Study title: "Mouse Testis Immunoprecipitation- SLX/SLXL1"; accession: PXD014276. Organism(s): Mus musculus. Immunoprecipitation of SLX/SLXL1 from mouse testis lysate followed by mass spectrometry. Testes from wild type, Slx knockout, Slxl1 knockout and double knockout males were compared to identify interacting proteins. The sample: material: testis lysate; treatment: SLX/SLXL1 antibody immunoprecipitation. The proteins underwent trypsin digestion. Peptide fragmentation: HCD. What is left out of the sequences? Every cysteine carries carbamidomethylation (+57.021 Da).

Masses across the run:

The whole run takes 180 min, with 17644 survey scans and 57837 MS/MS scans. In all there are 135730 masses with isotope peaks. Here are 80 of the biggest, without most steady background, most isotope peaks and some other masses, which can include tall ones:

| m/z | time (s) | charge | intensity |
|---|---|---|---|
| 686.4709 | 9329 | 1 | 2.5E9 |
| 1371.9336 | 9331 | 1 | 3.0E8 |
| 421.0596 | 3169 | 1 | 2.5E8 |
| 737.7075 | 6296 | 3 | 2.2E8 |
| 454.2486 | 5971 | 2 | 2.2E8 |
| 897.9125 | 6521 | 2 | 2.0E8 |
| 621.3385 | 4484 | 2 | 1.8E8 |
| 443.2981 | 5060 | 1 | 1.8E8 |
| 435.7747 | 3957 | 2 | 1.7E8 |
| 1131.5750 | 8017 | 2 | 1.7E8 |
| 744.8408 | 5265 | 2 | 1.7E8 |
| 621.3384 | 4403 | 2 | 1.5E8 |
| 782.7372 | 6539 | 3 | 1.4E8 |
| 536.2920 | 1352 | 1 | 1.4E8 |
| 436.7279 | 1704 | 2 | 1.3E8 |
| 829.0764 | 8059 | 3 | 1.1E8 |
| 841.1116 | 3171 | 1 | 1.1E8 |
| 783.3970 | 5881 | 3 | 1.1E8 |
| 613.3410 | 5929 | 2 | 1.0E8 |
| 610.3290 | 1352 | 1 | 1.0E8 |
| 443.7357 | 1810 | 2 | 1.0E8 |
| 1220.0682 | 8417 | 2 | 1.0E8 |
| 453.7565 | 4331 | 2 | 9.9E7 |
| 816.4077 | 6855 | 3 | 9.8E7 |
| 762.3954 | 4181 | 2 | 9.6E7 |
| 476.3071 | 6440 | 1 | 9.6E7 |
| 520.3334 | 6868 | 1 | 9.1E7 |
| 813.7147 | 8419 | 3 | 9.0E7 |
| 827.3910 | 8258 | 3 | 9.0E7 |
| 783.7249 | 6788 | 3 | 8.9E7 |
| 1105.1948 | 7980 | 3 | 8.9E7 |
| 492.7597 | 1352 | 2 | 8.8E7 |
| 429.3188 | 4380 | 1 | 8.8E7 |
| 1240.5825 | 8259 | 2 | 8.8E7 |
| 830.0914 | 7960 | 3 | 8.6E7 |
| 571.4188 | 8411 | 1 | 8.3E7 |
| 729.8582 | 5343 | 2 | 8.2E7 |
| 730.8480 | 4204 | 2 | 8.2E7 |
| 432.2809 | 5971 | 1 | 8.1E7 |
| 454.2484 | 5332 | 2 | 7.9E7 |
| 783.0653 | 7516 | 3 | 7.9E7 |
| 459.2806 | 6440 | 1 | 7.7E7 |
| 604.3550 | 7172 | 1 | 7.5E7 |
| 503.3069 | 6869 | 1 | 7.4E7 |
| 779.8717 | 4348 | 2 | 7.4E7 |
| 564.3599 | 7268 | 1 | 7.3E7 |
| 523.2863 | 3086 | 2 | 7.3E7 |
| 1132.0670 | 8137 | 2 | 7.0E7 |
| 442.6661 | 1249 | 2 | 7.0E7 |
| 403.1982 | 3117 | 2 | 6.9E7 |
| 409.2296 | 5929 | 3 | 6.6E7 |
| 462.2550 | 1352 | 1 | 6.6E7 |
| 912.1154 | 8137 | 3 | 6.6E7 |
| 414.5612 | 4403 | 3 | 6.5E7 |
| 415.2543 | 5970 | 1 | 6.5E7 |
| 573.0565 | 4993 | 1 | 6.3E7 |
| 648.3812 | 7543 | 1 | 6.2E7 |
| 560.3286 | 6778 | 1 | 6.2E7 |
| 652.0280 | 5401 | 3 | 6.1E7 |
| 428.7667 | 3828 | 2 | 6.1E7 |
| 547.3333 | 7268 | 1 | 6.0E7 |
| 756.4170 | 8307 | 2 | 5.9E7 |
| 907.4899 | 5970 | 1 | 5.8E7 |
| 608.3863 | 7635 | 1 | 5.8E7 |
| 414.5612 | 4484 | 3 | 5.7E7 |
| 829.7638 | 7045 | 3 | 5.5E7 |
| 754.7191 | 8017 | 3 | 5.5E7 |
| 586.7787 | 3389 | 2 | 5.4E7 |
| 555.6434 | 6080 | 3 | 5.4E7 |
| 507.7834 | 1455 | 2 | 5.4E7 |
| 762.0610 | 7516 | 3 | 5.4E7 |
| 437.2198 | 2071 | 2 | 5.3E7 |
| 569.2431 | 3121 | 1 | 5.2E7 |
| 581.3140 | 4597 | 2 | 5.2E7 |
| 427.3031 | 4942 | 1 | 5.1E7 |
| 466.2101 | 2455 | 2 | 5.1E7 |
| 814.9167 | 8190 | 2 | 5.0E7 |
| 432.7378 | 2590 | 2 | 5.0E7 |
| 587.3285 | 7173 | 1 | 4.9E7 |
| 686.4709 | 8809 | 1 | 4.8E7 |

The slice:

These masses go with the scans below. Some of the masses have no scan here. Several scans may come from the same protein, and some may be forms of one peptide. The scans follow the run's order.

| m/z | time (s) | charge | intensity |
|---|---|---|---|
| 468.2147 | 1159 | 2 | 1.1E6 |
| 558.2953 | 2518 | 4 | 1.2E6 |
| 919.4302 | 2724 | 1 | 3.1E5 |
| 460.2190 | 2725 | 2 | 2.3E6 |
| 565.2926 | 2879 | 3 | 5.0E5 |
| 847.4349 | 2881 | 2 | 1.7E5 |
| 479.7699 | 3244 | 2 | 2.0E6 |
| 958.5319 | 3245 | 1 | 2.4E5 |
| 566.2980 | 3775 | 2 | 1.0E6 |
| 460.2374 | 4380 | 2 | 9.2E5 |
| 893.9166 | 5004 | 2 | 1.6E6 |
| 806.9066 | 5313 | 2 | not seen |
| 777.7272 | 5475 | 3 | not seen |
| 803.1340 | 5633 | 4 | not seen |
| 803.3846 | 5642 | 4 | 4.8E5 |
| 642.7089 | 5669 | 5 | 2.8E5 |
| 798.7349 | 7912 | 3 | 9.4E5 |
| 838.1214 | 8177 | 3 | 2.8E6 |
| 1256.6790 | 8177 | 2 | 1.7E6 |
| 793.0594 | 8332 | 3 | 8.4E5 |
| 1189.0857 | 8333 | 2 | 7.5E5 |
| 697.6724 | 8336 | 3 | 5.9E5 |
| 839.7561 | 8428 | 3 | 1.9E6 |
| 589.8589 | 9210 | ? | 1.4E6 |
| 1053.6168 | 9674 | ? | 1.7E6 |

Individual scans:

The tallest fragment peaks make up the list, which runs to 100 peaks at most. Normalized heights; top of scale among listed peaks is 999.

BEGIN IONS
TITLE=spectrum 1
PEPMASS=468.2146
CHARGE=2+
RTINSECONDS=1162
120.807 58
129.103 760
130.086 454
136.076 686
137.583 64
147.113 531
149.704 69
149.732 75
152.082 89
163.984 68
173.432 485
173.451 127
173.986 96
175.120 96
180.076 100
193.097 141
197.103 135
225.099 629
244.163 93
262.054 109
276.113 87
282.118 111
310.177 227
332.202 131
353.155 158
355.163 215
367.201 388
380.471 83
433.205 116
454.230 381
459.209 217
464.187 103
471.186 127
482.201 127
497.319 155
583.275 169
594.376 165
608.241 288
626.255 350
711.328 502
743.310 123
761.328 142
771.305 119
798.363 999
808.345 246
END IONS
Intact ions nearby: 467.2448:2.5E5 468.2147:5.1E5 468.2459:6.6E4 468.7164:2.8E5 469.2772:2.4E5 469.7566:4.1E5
Assigned peaks:
147.113  y1 +K
310.177  y2 +Y
367.201  y3 +G
454.230  y4 +S
583.275  y5 +E
711.328  y7 +GA
798.363  y8 +S
225.099  b2 +HS
282.118  b3 +G
353.155  b4 +A
482.201  b5 +E
626.255  b7 +SG
129.103  y1-H2O
130.086  y1-NH3
464.187  b5-H2O
276.113  b6-H2O²⁺
608.241  b7-H2O
771.305  b8-H2O
197.103  a2
459.209  prec-H2O²⁺
136.076  imm. Y
Proposed sequence: HSGAESGYK [very strong, 99%]
From: Cell growth-regulating nucleolar protein (Lyar, Q08288)

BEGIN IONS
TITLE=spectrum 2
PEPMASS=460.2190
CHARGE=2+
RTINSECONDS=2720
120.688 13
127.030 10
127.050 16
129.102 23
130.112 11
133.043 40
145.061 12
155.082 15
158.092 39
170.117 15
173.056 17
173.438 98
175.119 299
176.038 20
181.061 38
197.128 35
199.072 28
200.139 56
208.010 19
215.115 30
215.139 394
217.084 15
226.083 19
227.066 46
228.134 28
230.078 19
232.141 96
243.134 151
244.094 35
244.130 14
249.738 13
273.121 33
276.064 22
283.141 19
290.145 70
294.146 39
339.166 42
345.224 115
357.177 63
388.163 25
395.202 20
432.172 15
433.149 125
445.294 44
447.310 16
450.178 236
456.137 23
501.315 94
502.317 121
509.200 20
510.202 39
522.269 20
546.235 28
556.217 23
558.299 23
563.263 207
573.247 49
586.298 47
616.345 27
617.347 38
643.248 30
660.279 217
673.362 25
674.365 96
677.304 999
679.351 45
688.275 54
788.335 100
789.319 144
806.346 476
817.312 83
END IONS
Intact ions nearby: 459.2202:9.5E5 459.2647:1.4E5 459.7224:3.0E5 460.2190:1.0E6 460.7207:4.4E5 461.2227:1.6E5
Assigned peaks:
175.119  y1 +R
290.145  y2 +D
450.178  y3 +C
563.263  y4 +L
677.304  y5 +N
806.346  y6 +E
243.134  b2 +LE
357.177  b3 +N
158.092  y1-NH3
273.121  y2-NH3
433.149  y3-NH3
546.235  y4-NH3
660.279  y5-NH3
788.335  y6-H2O
789.319  y6-NH3
339.166  b3-H2O
215.139  a2
200.139  NL-CO internal
226.083  EN-H2O internal
228.134  NL internal
244.094  EN internal
276.064  CD internal
388.163  NLC internal
133.043  imm. C(cam)
Proposed sequence: LENLCDR [very strong, 99%]
From: Centriolar satellite-associated tubulin polyglutamylase complex regulator 1 (Cstpp1, Q8BHR8)

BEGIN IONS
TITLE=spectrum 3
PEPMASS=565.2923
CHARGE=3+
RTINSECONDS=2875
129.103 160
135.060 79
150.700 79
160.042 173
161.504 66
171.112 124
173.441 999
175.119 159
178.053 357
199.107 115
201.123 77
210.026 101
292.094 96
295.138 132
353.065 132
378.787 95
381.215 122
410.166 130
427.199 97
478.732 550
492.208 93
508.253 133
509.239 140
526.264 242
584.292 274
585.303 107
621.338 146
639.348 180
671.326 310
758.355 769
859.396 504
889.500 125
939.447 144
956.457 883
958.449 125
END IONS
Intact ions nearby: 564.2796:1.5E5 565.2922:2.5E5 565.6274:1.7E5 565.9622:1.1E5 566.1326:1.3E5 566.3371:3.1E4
Assigned peaks:
175.119  y1 +R
584.292  y5
671.326  y6 +S
758.355  y7 +S
859.396  y8 +T
956.457  y9 +P
478.732  y9²⁺
427.199  b4
526.264  b5 +V
639.348  b6 +I
410.166  b4-NH3
508.253  b5-H2O
509.239  b5-NH3
621.338  b6-H2O
171.112  PT-CO internal
199.107  PT internal
201.123  TV internal
Proposed sequence: NPNTVIVPTSSSGQHR [very strong, 99%]
From: Centriolar satellite-associated tubulin polyglutamylase complex regulator 1 (Cstpp1, Q8BHR8)

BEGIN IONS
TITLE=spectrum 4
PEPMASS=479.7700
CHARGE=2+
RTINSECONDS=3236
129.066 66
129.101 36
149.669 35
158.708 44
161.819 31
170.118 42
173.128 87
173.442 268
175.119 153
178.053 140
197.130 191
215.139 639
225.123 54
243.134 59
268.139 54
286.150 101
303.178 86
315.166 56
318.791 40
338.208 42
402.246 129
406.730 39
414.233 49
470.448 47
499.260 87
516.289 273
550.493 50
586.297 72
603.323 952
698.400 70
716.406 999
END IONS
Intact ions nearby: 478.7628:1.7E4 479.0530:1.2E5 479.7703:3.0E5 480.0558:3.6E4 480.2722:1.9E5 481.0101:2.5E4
Assigned peaks:
175.119  y1 +R
303.178  y2 +Q
402.246  y3 +V
516.289  y4 +N
603.323  y5 +S
716.406  y6 +L
243.134  b2 +EI
286.150  y2-NH3
499.260  y4-NH3
586.297  y5-NH3
698.400  y6-H2O
225.123  b2-H2O
338.208  b3-H2O
215.139  a2
315.166  LSN internal
414.233  LSNV internal
Proposed sequence: EILSNVQR [very strong, 99%]
From: Centriolar satellite-associated tubulin polyglutamylase complex regulator 1 (Cstpp1, Q8BHR8)

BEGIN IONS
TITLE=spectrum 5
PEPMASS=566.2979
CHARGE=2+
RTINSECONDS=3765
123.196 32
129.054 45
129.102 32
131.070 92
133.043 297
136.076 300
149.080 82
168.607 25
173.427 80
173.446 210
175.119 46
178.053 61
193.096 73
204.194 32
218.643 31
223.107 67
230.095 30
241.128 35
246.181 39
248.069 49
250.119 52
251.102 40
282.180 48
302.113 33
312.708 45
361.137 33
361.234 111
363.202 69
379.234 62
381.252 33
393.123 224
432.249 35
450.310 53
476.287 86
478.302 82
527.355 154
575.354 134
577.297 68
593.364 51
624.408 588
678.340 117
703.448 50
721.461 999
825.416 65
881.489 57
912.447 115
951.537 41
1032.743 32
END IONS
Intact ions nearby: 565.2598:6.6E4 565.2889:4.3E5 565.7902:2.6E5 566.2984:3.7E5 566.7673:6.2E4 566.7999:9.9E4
Assigned peaks:
246.181  y2 +VK
527.355  y5 +PAL
624.408  y6 +P
312.708  y6²⁺
721.461  y7 +P
361.234  y7²⁺
881.489  y8 +C
251.102  b2 +YS
129.102  y1-H2O
393.123  b3-H2O
223.107  a2
248.069  SC internal
282.180  PAL internal
363.202  PPPA internal
379.234  PPAL internal
381.252  PALV internal
476.287  PPPAL internal
478.302  PPALV internal
575.354  PPPALV internal
133.043  imm. C(cam)
136.076  imm. Y
Proposed sequence: YSCPPPALVK [very strong, 99%]
From: Centriolar satellite-associated tubulin polyglutamylase complex regulator 1 (Cstpp1, Q8BHR8)

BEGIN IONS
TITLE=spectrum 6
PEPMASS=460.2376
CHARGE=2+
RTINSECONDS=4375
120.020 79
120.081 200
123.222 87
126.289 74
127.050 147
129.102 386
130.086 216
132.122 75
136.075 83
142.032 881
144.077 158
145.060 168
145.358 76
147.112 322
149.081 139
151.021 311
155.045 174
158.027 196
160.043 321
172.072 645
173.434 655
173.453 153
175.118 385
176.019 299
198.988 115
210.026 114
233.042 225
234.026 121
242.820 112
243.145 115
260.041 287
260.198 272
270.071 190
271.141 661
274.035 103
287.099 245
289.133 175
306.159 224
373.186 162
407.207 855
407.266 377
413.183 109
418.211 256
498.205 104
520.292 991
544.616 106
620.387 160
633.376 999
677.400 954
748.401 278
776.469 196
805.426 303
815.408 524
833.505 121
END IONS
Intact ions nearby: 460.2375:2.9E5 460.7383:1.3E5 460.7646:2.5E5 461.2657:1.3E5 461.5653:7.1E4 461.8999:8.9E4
Assigned peaks:
175.118  y1 +R
306.159  y2 +M
407.207  y3 +T
520.292  y4 +L
633.376  y5 +L
748.401  y6 +D
805.426  y7 +G
172.072  b2 +NG
287.099  b3 +D
289.133  y2-NH3
155.045  b2-NH3
270.071  b3-NH3
144.077  a2
Proposed sequence: NGDLLTMR [very strong, 99%]
From: Centriolar satellite-associated tubulin polyglutamylase complex regulator 1 (Cstpp1, Q8BHR8)

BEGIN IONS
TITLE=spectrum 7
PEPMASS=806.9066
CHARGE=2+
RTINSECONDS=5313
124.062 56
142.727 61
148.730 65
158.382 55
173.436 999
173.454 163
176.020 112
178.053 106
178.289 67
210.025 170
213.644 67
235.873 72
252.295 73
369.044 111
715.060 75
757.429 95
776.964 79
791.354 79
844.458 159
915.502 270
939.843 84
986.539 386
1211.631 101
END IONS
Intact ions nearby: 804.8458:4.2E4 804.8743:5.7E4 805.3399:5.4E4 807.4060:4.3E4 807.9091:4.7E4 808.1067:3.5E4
Assigned peaks:
757.429  y7
844.458  y8 +S
915.502  y9 +A
986.539  y10 +A
1211.631  y13 +PGA
Proposed sequence: (ac)-ASGSGPGAAASANLNAVR [strong, 90%]
From: Mitotic-spindle organizing protein 1 (Mzt1, Q8BUR9)

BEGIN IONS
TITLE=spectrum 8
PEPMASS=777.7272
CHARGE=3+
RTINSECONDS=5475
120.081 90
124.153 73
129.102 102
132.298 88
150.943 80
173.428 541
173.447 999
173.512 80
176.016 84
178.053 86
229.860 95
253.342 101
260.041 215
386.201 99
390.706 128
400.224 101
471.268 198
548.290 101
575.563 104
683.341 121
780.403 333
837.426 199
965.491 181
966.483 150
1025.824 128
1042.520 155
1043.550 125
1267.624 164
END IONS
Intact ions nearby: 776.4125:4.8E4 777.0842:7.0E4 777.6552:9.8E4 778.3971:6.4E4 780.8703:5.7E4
Assigned peaks:
471.268  y5
683.341  y7 +PD
780.403  y8 +P
390.706  y8²⁺
837.426  y9 +G
965.491  y11 +GA
1267.624  b14
966.483  b22²⁺
Proposed sequence: (ac)-MLAGRPGAQSAGAGVGAGPPDAPGAR [strong, 90%]
From: Centrosomal protein of 126 kDa (Cep126, Q0VBV7)

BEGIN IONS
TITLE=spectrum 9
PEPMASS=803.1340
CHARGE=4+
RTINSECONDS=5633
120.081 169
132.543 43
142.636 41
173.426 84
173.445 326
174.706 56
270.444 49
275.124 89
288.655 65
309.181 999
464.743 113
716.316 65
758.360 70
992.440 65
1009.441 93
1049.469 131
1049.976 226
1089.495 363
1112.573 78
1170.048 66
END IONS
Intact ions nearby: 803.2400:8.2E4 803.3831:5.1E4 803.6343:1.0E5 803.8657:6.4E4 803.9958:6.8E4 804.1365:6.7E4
Assigned peaks:
992.440  y8
1089.495  y9 +P
1049.469  y18²⁺
1170.048  y21²⁺ +GAL
275.124  b2 +HH
464.743  b9²⁺
1049.976  y18²⁺ iso1
Proposed sequence: HHGINQALGALPDKGDLMHDPAMDEELER [strong, 90%]
From: Centriolar satellite-associated tubulin polyglutamylase complex regulator 1 (Cstpp1, Q8BHR8)

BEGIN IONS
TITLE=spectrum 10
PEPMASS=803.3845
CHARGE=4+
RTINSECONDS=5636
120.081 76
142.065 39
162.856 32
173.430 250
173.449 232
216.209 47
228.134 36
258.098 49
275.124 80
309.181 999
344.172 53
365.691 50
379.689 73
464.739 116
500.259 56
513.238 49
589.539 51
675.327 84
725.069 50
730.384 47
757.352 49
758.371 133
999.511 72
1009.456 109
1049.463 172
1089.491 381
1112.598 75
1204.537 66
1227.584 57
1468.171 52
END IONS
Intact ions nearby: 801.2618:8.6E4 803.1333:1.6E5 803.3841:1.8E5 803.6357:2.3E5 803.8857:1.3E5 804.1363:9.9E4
Assigned peaks:
675.327  y5
1089.491  y9
1204.537  y10 +D
1049.463  y18²⁺
1468.171  y27²⁺
275.124  b2 +HH
344.172  b6²⁺
758.371  b7 +A
379.689  b7²⁺
464.739  b9²⁺ +LG
999.511  b10 +A
500.259  b10²⁺
1112.598  b11 +L
Proposed sequence: HHGINQALGALPDKGDLMHDPAMDEELER picked at isotope +1 [strong, 90%]
From: Centriolar satellite-associated tubulin polyglutamylase complex regulator 1 (Cstpp1, Q8BHR8)

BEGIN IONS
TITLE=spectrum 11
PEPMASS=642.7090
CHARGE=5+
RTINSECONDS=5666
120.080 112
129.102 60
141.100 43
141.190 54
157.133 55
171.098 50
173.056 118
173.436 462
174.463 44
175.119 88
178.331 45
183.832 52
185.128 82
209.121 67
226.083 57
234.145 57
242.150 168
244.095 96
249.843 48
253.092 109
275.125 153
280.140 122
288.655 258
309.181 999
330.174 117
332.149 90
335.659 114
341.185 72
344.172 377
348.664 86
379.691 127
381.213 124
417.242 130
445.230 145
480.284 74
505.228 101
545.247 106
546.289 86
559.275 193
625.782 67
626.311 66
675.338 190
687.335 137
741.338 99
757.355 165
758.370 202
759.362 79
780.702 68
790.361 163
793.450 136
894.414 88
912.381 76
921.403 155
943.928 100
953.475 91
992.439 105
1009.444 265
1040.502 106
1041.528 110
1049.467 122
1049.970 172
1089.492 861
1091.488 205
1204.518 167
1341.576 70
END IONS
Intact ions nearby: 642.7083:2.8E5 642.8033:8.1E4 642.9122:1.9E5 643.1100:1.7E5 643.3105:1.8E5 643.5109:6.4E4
Same neutral mass as scan 9, at another charge. Recurring here: scan 9's b2, y8, y9 and y18²⁺.
Assigned peaks:
175.119  y1 +R
417.242  y3 +LE
546.289  y4 +E
675.338  y5 +E
790.361  y6 +D
921.403  y7 +M
992.439  y8 +A
1089.492  y9 +P
545.247  y9²⁺
1204.518  y10 +D
1341.576  y11 +H
1049.467  y18²⁺
275.125  b2 +HH
332.149  b3 +G
445.230  b4 +I
559.275  b5 +N
280.140  b5²⁺
687.335  b6 +Q
344.172  b6²⁺
758.370  b7 +A
379.691  b7²⁺
335.659  b6-NH3²⁺
741.338  b7-NH3
157.133  AL-CO internal
173.056  GD internal
185.128  AL internal
242.150  ALG internal
253.092  HD internal
341.185  PDK internal
1049.970  y18²⁺ iso1
Proposed sequence: HHGINQALGALPDKGDLMHDPAMDEELER [very strong, 99%]
From: Centriolar satellite-associated tubulin polyglutamylase complex regulator 1 (Cstpp1, Q8BHR8)

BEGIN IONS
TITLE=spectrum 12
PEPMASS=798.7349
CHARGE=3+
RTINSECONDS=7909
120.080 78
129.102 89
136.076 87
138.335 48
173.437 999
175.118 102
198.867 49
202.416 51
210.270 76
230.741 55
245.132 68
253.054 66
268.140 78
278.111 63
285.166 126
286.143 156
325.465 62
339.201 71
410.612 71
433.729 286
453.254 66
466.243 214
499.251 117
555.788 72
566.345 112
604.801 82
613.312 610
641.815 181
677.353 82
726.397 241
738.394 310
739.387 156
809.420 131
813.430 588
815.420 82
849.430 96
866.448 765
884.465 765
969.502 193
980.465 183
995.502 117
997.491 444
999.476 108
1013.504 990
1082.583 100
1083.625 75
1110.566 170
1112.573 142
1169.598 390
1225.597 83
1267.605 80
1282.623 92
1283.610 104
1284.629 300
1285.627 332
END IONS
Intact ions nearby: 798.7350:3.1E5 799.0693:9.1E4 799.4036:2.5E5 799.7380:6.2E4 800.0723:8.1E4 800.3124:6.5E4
Assigned peaks:
175.118  y1 +R
466.243  y3 +YQ
613.312  y4 +F
726.397  y5 +L
813.430  y6 +S
884.465  y7 +A
1013.504  y8 +E
1112.573  y9 +V
1169.598  y10 +G
1284.629  y11 +D
285.166  b2 +QR
453.254  b4 +PA
566.345  b5 +L
738.394  b7 +GD
809.420  b8 +A
866.448  b9 +G
433.729  b9²⁺
997.491  b10 +M
499.251  b10²⁺
1110.566  b11 +L
555.788  b11²⁺
1225.597  b12 +D
1282.623  b13 +G
641.815  b13²⁺
995.502  y8-H2O
1267.605  y11-NH3
268.140  b2-NH3
849.430  b9-NH3
980.465  b10-NH3
604.801  b12-NH3²⁺
969.502  a10
1082.583  a11
245.132  ML internal
286.143  LGD internal
339.201  PALG internal
120.080  imm. F
136.076  imm. Y
1285.627  y11 iso1
Proposed sequence: QRPALGDAGMLDGVEASLFYQR [very strong, 98%]
From: Centriolar satellite-associated tubulin polyglutamylase complex regulator 1 (Cstpp1, Q8BHR8)

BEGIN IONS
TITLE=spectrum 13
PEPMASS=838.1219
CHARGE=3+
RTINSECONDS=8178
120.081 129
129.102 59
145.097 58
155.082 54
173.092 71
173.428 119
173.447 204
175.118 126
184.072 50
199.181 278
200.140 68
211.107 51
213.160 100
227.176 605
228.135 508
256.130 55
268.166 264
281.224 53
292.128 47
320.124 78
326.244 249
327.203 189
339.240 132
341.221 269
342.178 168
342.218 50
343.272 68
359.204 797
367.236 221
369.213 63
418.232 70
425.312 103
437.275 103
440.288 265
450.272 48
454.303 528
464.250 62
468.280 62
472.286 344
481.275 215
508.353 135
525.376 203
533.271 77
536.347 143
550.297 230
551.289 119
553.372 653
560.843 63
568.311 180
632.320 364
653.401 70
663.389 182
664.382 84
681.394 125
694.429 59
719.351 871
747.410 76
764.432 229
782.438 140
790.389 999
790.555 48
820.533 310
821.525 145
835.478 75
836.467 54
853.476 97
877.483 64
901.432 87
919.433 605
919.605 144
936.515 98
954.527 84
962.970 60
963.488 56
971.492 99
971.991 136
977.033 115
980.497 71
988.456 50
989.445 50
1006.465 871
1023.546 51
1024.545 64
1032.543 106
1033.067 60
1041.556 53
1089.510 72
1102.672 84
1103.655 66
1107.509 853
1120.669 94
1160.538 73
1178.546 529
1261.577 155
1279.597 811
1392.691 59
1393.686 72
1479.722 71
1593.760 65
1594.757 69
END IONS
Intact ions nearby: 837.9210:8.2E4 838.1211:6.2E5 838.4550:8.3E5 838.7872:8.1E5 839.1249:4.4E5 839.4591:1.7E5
Assigned peaks:
175.118  y1 +R
359.204  y3 +PS
472.286  y4 +L
632.320  y5 +C
719.351  y6 +S
790.389  y7 +A
919.433  y8 +E
1006.465  y9 +S
1107.509  y10 +T
1178.546  y11 +A
1279.597  y12 +T
1392.691  y13 +I
1479.722  y14 +S
1593.760  y15 +N
980.497  y19²⁺
227.176  b2 +LL
326.244  b3 +V
454.303  b4 +Q
553.372  b5 +V
820.533  b8 +PGL
919.605  b9 +V
1120.669  b11 +NS
342.178  y3-NH3
228.135  y4-NH3²⁺
901.432  y8-H2O
988.456  y9-H2O
989.445  y9-NH3
1089.510  y10-H2O
1160.538  y11-H2O
1261.577  y12-H2O
971.492  y19-H2O²⁺
971.991  y19-NH3²⁺
437.275  b4-NH3
536.347  b5-NH3
1102.672  b11-H2O
1103.655  b11-NH3
199.181  a2
525.376  a5
145.097  TA-CO internal
155.082  PG internal
173.092  TA internal
213.160  LV internal
268.166  PGL internal
327.203  VQV internal
341.221  LVQ internal
367.236  VPGL internal
440.288  LVQV internal
481.275  PGLVN internal
568.311  PGLVNS internal
1393.686  y13 iso1
1594.757  y15 iso1
Proposed sequence: LLVQVPGLVNSITATSEASCLPSR [very strong, 99%]
From: Centriolar satellite-associated tubulin polyglutamylase complex regulator 1 (Cstpp1, Q8BHR8)

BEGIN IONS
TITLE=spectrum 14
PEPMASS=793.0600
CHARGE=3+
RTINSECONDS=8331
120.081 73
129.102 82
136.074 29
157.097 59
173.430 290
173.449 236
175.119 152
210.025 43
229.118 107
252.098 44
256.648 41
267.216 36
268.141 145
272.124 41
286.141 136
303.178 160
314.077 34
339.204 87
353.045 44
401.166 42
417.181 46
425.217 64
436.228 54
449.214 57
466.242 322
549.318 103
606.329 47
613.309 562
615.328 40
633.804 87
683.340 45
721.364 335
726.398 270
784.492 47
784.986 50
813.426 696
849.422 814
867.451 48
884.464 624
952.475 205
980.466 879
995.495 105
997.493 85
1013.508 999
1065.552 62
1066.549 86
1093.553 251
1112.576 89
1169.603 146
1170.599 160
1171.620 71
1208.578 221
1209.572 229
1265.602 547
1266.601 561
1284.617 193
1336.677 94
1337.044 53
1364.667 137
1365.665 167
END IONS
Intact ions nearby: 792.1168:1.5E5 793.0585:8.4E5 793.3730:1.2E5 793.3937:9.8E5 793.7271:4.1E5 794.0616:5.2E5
Compared with scan 12, the neutral mass is about 17.02 Da lighter. Shared peaks include that scan's y4, y5, y6, y7, y8, y9, y10 and y11. Moved by the same mass: that scan's b2 to 268.141, b4 to 436.228, b5 to 549.318, b7 to 721.364, b9 to 849.422.
Assigned peaks:
175.119  y1 +R
303.178  y2 +Q
466.242  y3 +Y
613.309  y4 +F
726.398  y5 +L
813.426  y6 +S
884.464  y7 +A
1013.508  y8 +E
1112.576  y9 +V
1169.603  y10 +G
1284.617  y11 +D
268.141  b2 +(pyro)-QR
436.228  b4 +PA
549.318  b5 +L
606.329  b6 +G
721.364  b7 +D
849.422  b9 +AG
425.217  b9²⁺
980.466  b10 +M
1093.553  b11 +L
1208.578  b12 +D
1265.602  b13 +G
1364.667  b14 +V
449.214  y3-NH3
995.495  y8-H2O
1266.601  y11-H2O
633.804  y11-H2O²⁺
952.475  a10
1065.552  a11
1336.677  a14
129.102  GV-CO internal
157.097  GV internal
229.118  LD internal
272.124  DGV internal
286.141  LGD internal
339.204  PALG internal
401.166  DGVE internal
417.181  GMLD internal
120.081  imm. F
136.074  imm. Y
1170.599  y10 iso1
1209.572  b12 iso1
1365.665  b14 iso1
Proposed sequence: (pyro)-QRPALGDAGMLDGVEASLFYQR [very strong, 99%]
From: Centriolar satellite-associated tubulin polyglutamylase complex regulator 1 (Cstpp1, Q8BHR8)

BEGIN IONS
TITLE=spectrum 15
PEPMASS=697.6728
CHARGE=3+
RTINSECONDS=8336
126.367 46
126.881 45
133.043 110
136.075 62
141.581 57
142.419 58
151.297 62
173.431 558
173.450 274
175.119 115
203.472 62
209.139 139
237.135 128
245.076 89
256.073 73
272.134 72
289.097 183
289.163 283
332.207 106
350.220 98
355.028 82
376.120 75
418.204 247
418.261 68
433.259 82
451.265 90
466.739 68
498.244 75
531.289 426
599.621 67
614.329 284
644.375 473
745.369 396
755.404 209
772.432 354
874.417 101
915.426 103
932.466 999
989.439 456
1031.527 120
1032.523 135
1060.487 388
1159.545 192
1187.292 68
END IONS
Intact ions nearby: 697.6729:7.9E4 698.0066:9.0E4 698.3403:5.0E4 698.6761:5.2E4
Assigned peaks:
175.119  y1 +R
289.163  y2 +N
418.204  y3 +E
531.289  y4 +L
644.375  y5 +L
772.432  y6 +Q
932.466  y7 +C
466.739  y7²⁺
1031.527  y8 +V
237.135  b2 +HV
350.220  b3 +L
451.265  b4 +T
614.329  b5 +Y
745.369  b6 +M
874.417  b7 +E
989.439  b8 +D
1060.487  b9 +A
1159.545  b10 +V
272.134  y2-NH3
755.404  y6-NH3
915.426  y7-NH3
332.207  b3-H2O
433.259  b4-H2O
209.139  a2
245.076  ED internal
289.097  CQ internal
376.120  MED internal
133.043  imm. C(cam)
136.075  imm. Y
1032.523  y8 iso1
Proposed sequence: HVLTYMEDAVCQLLENR [very strong, 99%]
From: Centriolar satellite-associated tubulin polyglutamylase complex regulator 1 (Cstpp1, Q8BHR8)

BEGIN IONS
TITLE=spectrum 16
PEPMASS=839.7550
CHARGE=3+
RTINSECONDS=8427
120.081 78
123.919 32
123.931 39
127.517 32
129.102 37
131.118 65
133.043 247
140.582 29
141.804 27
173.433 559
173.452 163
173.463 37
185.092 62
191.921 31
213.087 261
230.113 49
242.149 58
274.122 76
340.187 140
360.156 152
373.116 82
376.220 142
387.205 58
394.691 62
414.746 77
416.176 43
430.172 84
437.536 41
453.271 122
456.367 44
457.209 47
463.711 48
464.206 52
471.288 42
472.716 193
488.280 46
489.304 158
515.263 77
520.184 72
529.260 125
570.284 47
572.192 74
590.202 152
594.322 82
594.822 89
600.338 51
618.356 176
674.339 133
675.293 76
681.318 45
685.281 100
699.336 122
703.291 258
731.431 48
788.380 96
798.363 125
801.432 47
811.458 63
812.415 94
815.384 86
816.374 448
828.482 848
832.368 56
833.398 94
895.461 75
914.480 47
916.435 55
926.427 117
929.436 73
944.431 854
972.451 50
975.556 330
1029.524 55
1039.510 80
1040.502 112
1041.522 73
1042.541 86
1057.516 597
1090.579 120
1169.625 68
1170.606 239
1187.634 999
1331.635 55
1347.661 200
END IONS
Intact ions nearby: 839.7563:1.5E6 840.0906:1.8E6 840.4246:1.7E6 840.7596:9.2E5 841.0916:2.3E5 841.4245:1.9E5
Assigned peaks:
376.220  y3 +TQK
489.304  y4 +L
618.356  y5 +E
731.431  y6 +L
828.482  y7 +P
414.746  y7²⁺
975.556  y8 +F
488.280  y8²⁺
1090.579  y9 +D
1187.634  y10 +P
594.322  y10²⁺
1347.661  y11 +C
674.339  y11²⁺
430.172  b3 +EYH
590.202  b4 +C
703.291  b5 +L
816.374  b6 +L
944.431  b7 +Q
472.716  b7²⁺
1057.516  b8 +L
529.260  b8²⁺
1170.606  b9 +L
129.102  y1-H2O
471.288  y4-H2O
600.338  y5-H2O
811.458  y7-NH3
1169.625  y10-H2O
572.192  b4-H2O
685.281  b5-H2O
798.363  b6-H2O
926.427  b7-H2O
463.711  b7-H2O²⁺
464.206  b7-NH3²⁺
1039.510  b8-H2O
1040.502  b8-NH3
675.293  a5
788.380  a6
916.435  a7
1029.524  a8
185.092  PD-CO internal
213.087  PD internal
230.113  TQ internal
242.149  LQ internal
274.122  CL internal
340.187  PLE internal
360.156  PDF internal
373.116  CPD internal
387.205  CLL internal
453.271  PLEL internal
457.209  PDFP internal
515.263  CLLQ internal
520.184  CPDF internal
699.336  PDFPLE internal
120.081  imm. F
133.043  imm. C(cam)
594.822  y10²⁺ iso1
Proposed sequence: EYHCLLQLLCPDFPLELTQK [very strong, 99%]
From: Centriolar satellite-associated tubulin polyglutamylase complex regulator 1 (Cstpp1, Q8BHR8)

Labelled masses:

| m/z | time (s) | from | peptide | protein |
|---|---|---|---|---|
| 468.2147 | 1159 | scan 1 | HSGAESGYK | Lyar |
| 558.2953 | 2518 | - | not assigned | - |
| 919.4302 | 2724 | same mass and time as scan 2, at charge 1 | LENLCDR | Cstpp1 |
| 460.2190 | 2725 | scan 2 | LENLCDR | Cstpp1 |
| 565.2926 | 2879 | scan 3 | NPNTVIVPTSSSGQHR | Cstpp1 |
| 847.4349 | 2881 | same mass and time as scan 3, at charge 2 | NPNTVIVPTSSSGQHR | Cstpp1 |
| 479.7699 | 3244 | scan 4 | EILSNVQR | Cstpp1 |
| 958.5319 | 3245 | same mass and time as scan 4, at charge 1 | EILSNVQR | Cstpp1 |
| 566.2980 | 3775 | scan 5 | YSCPPPALVK | Cstpp1 |
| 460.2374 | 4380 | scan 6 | NGDLLTMR | Cstpp1 |
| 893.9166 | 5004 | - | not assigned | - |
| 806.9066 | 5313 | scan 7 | (ac)-ASGSGPGAAASANLNAVR | Mzt1 |
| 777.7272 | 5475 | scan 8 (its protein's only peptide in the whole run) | (ac)-MLAGRPGAQSAGAGVGAGPPDAPGAR | Cep126 (rests on one peptide) |
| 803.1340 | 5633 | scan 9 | HHGINQALGALPDKGDLMHDPAMDEELER | Cstpp1 |
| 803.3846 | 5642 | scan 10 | HHGINQALGALPDKGDLMHDPAMDEELER picked at isotope +1 | Cstpp1 |
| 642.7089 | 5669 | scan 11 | HHGINQALGALPDKGDLMHDPAMDEELER | Cstpp1 |
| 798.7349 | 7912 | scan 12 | QRPALGDAGMLDGVEASLFYQR | Cstpp1 |
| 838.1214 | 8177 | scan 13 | LLVQVPGLVNSITATSEASCLPSR | Cstpp1 |
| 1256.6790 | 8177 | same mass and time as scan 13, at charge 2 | LLVQVPGLVNSITATSEASCLPSR | Cstpp1 |
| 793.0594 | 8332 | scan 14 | (pyro)-QRPALGDAGMLDGVEASLFYQR | Cstpp1 |
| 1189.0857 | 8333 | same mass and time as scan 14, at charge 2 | (pyro)-QRPALGDAGMLDGVEASLFYQR | Cstpp1 |
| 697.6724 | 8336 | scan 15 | HVLTYMEDAVCQLLENR | Cstpp1 |
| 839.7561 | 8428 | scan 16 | EYHCLLQLLCPDFPLELTQK | Cstpp1 |
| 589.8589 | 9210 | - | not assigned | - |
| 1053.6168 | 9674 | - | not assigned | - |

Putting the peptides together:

- Scans 2, 3, 4, 5, 6, 9, 10, 11, 12, 13, 14, 15 and 16: 10 peptides of Centriolar satellite-associated tubulin polyglutamylase complex regulator 1 (Cstpp1, Q8BHR8). These scans cover residues 19-35, 92-119, 168-212, 215-232 and 245-297 of its 331 residues.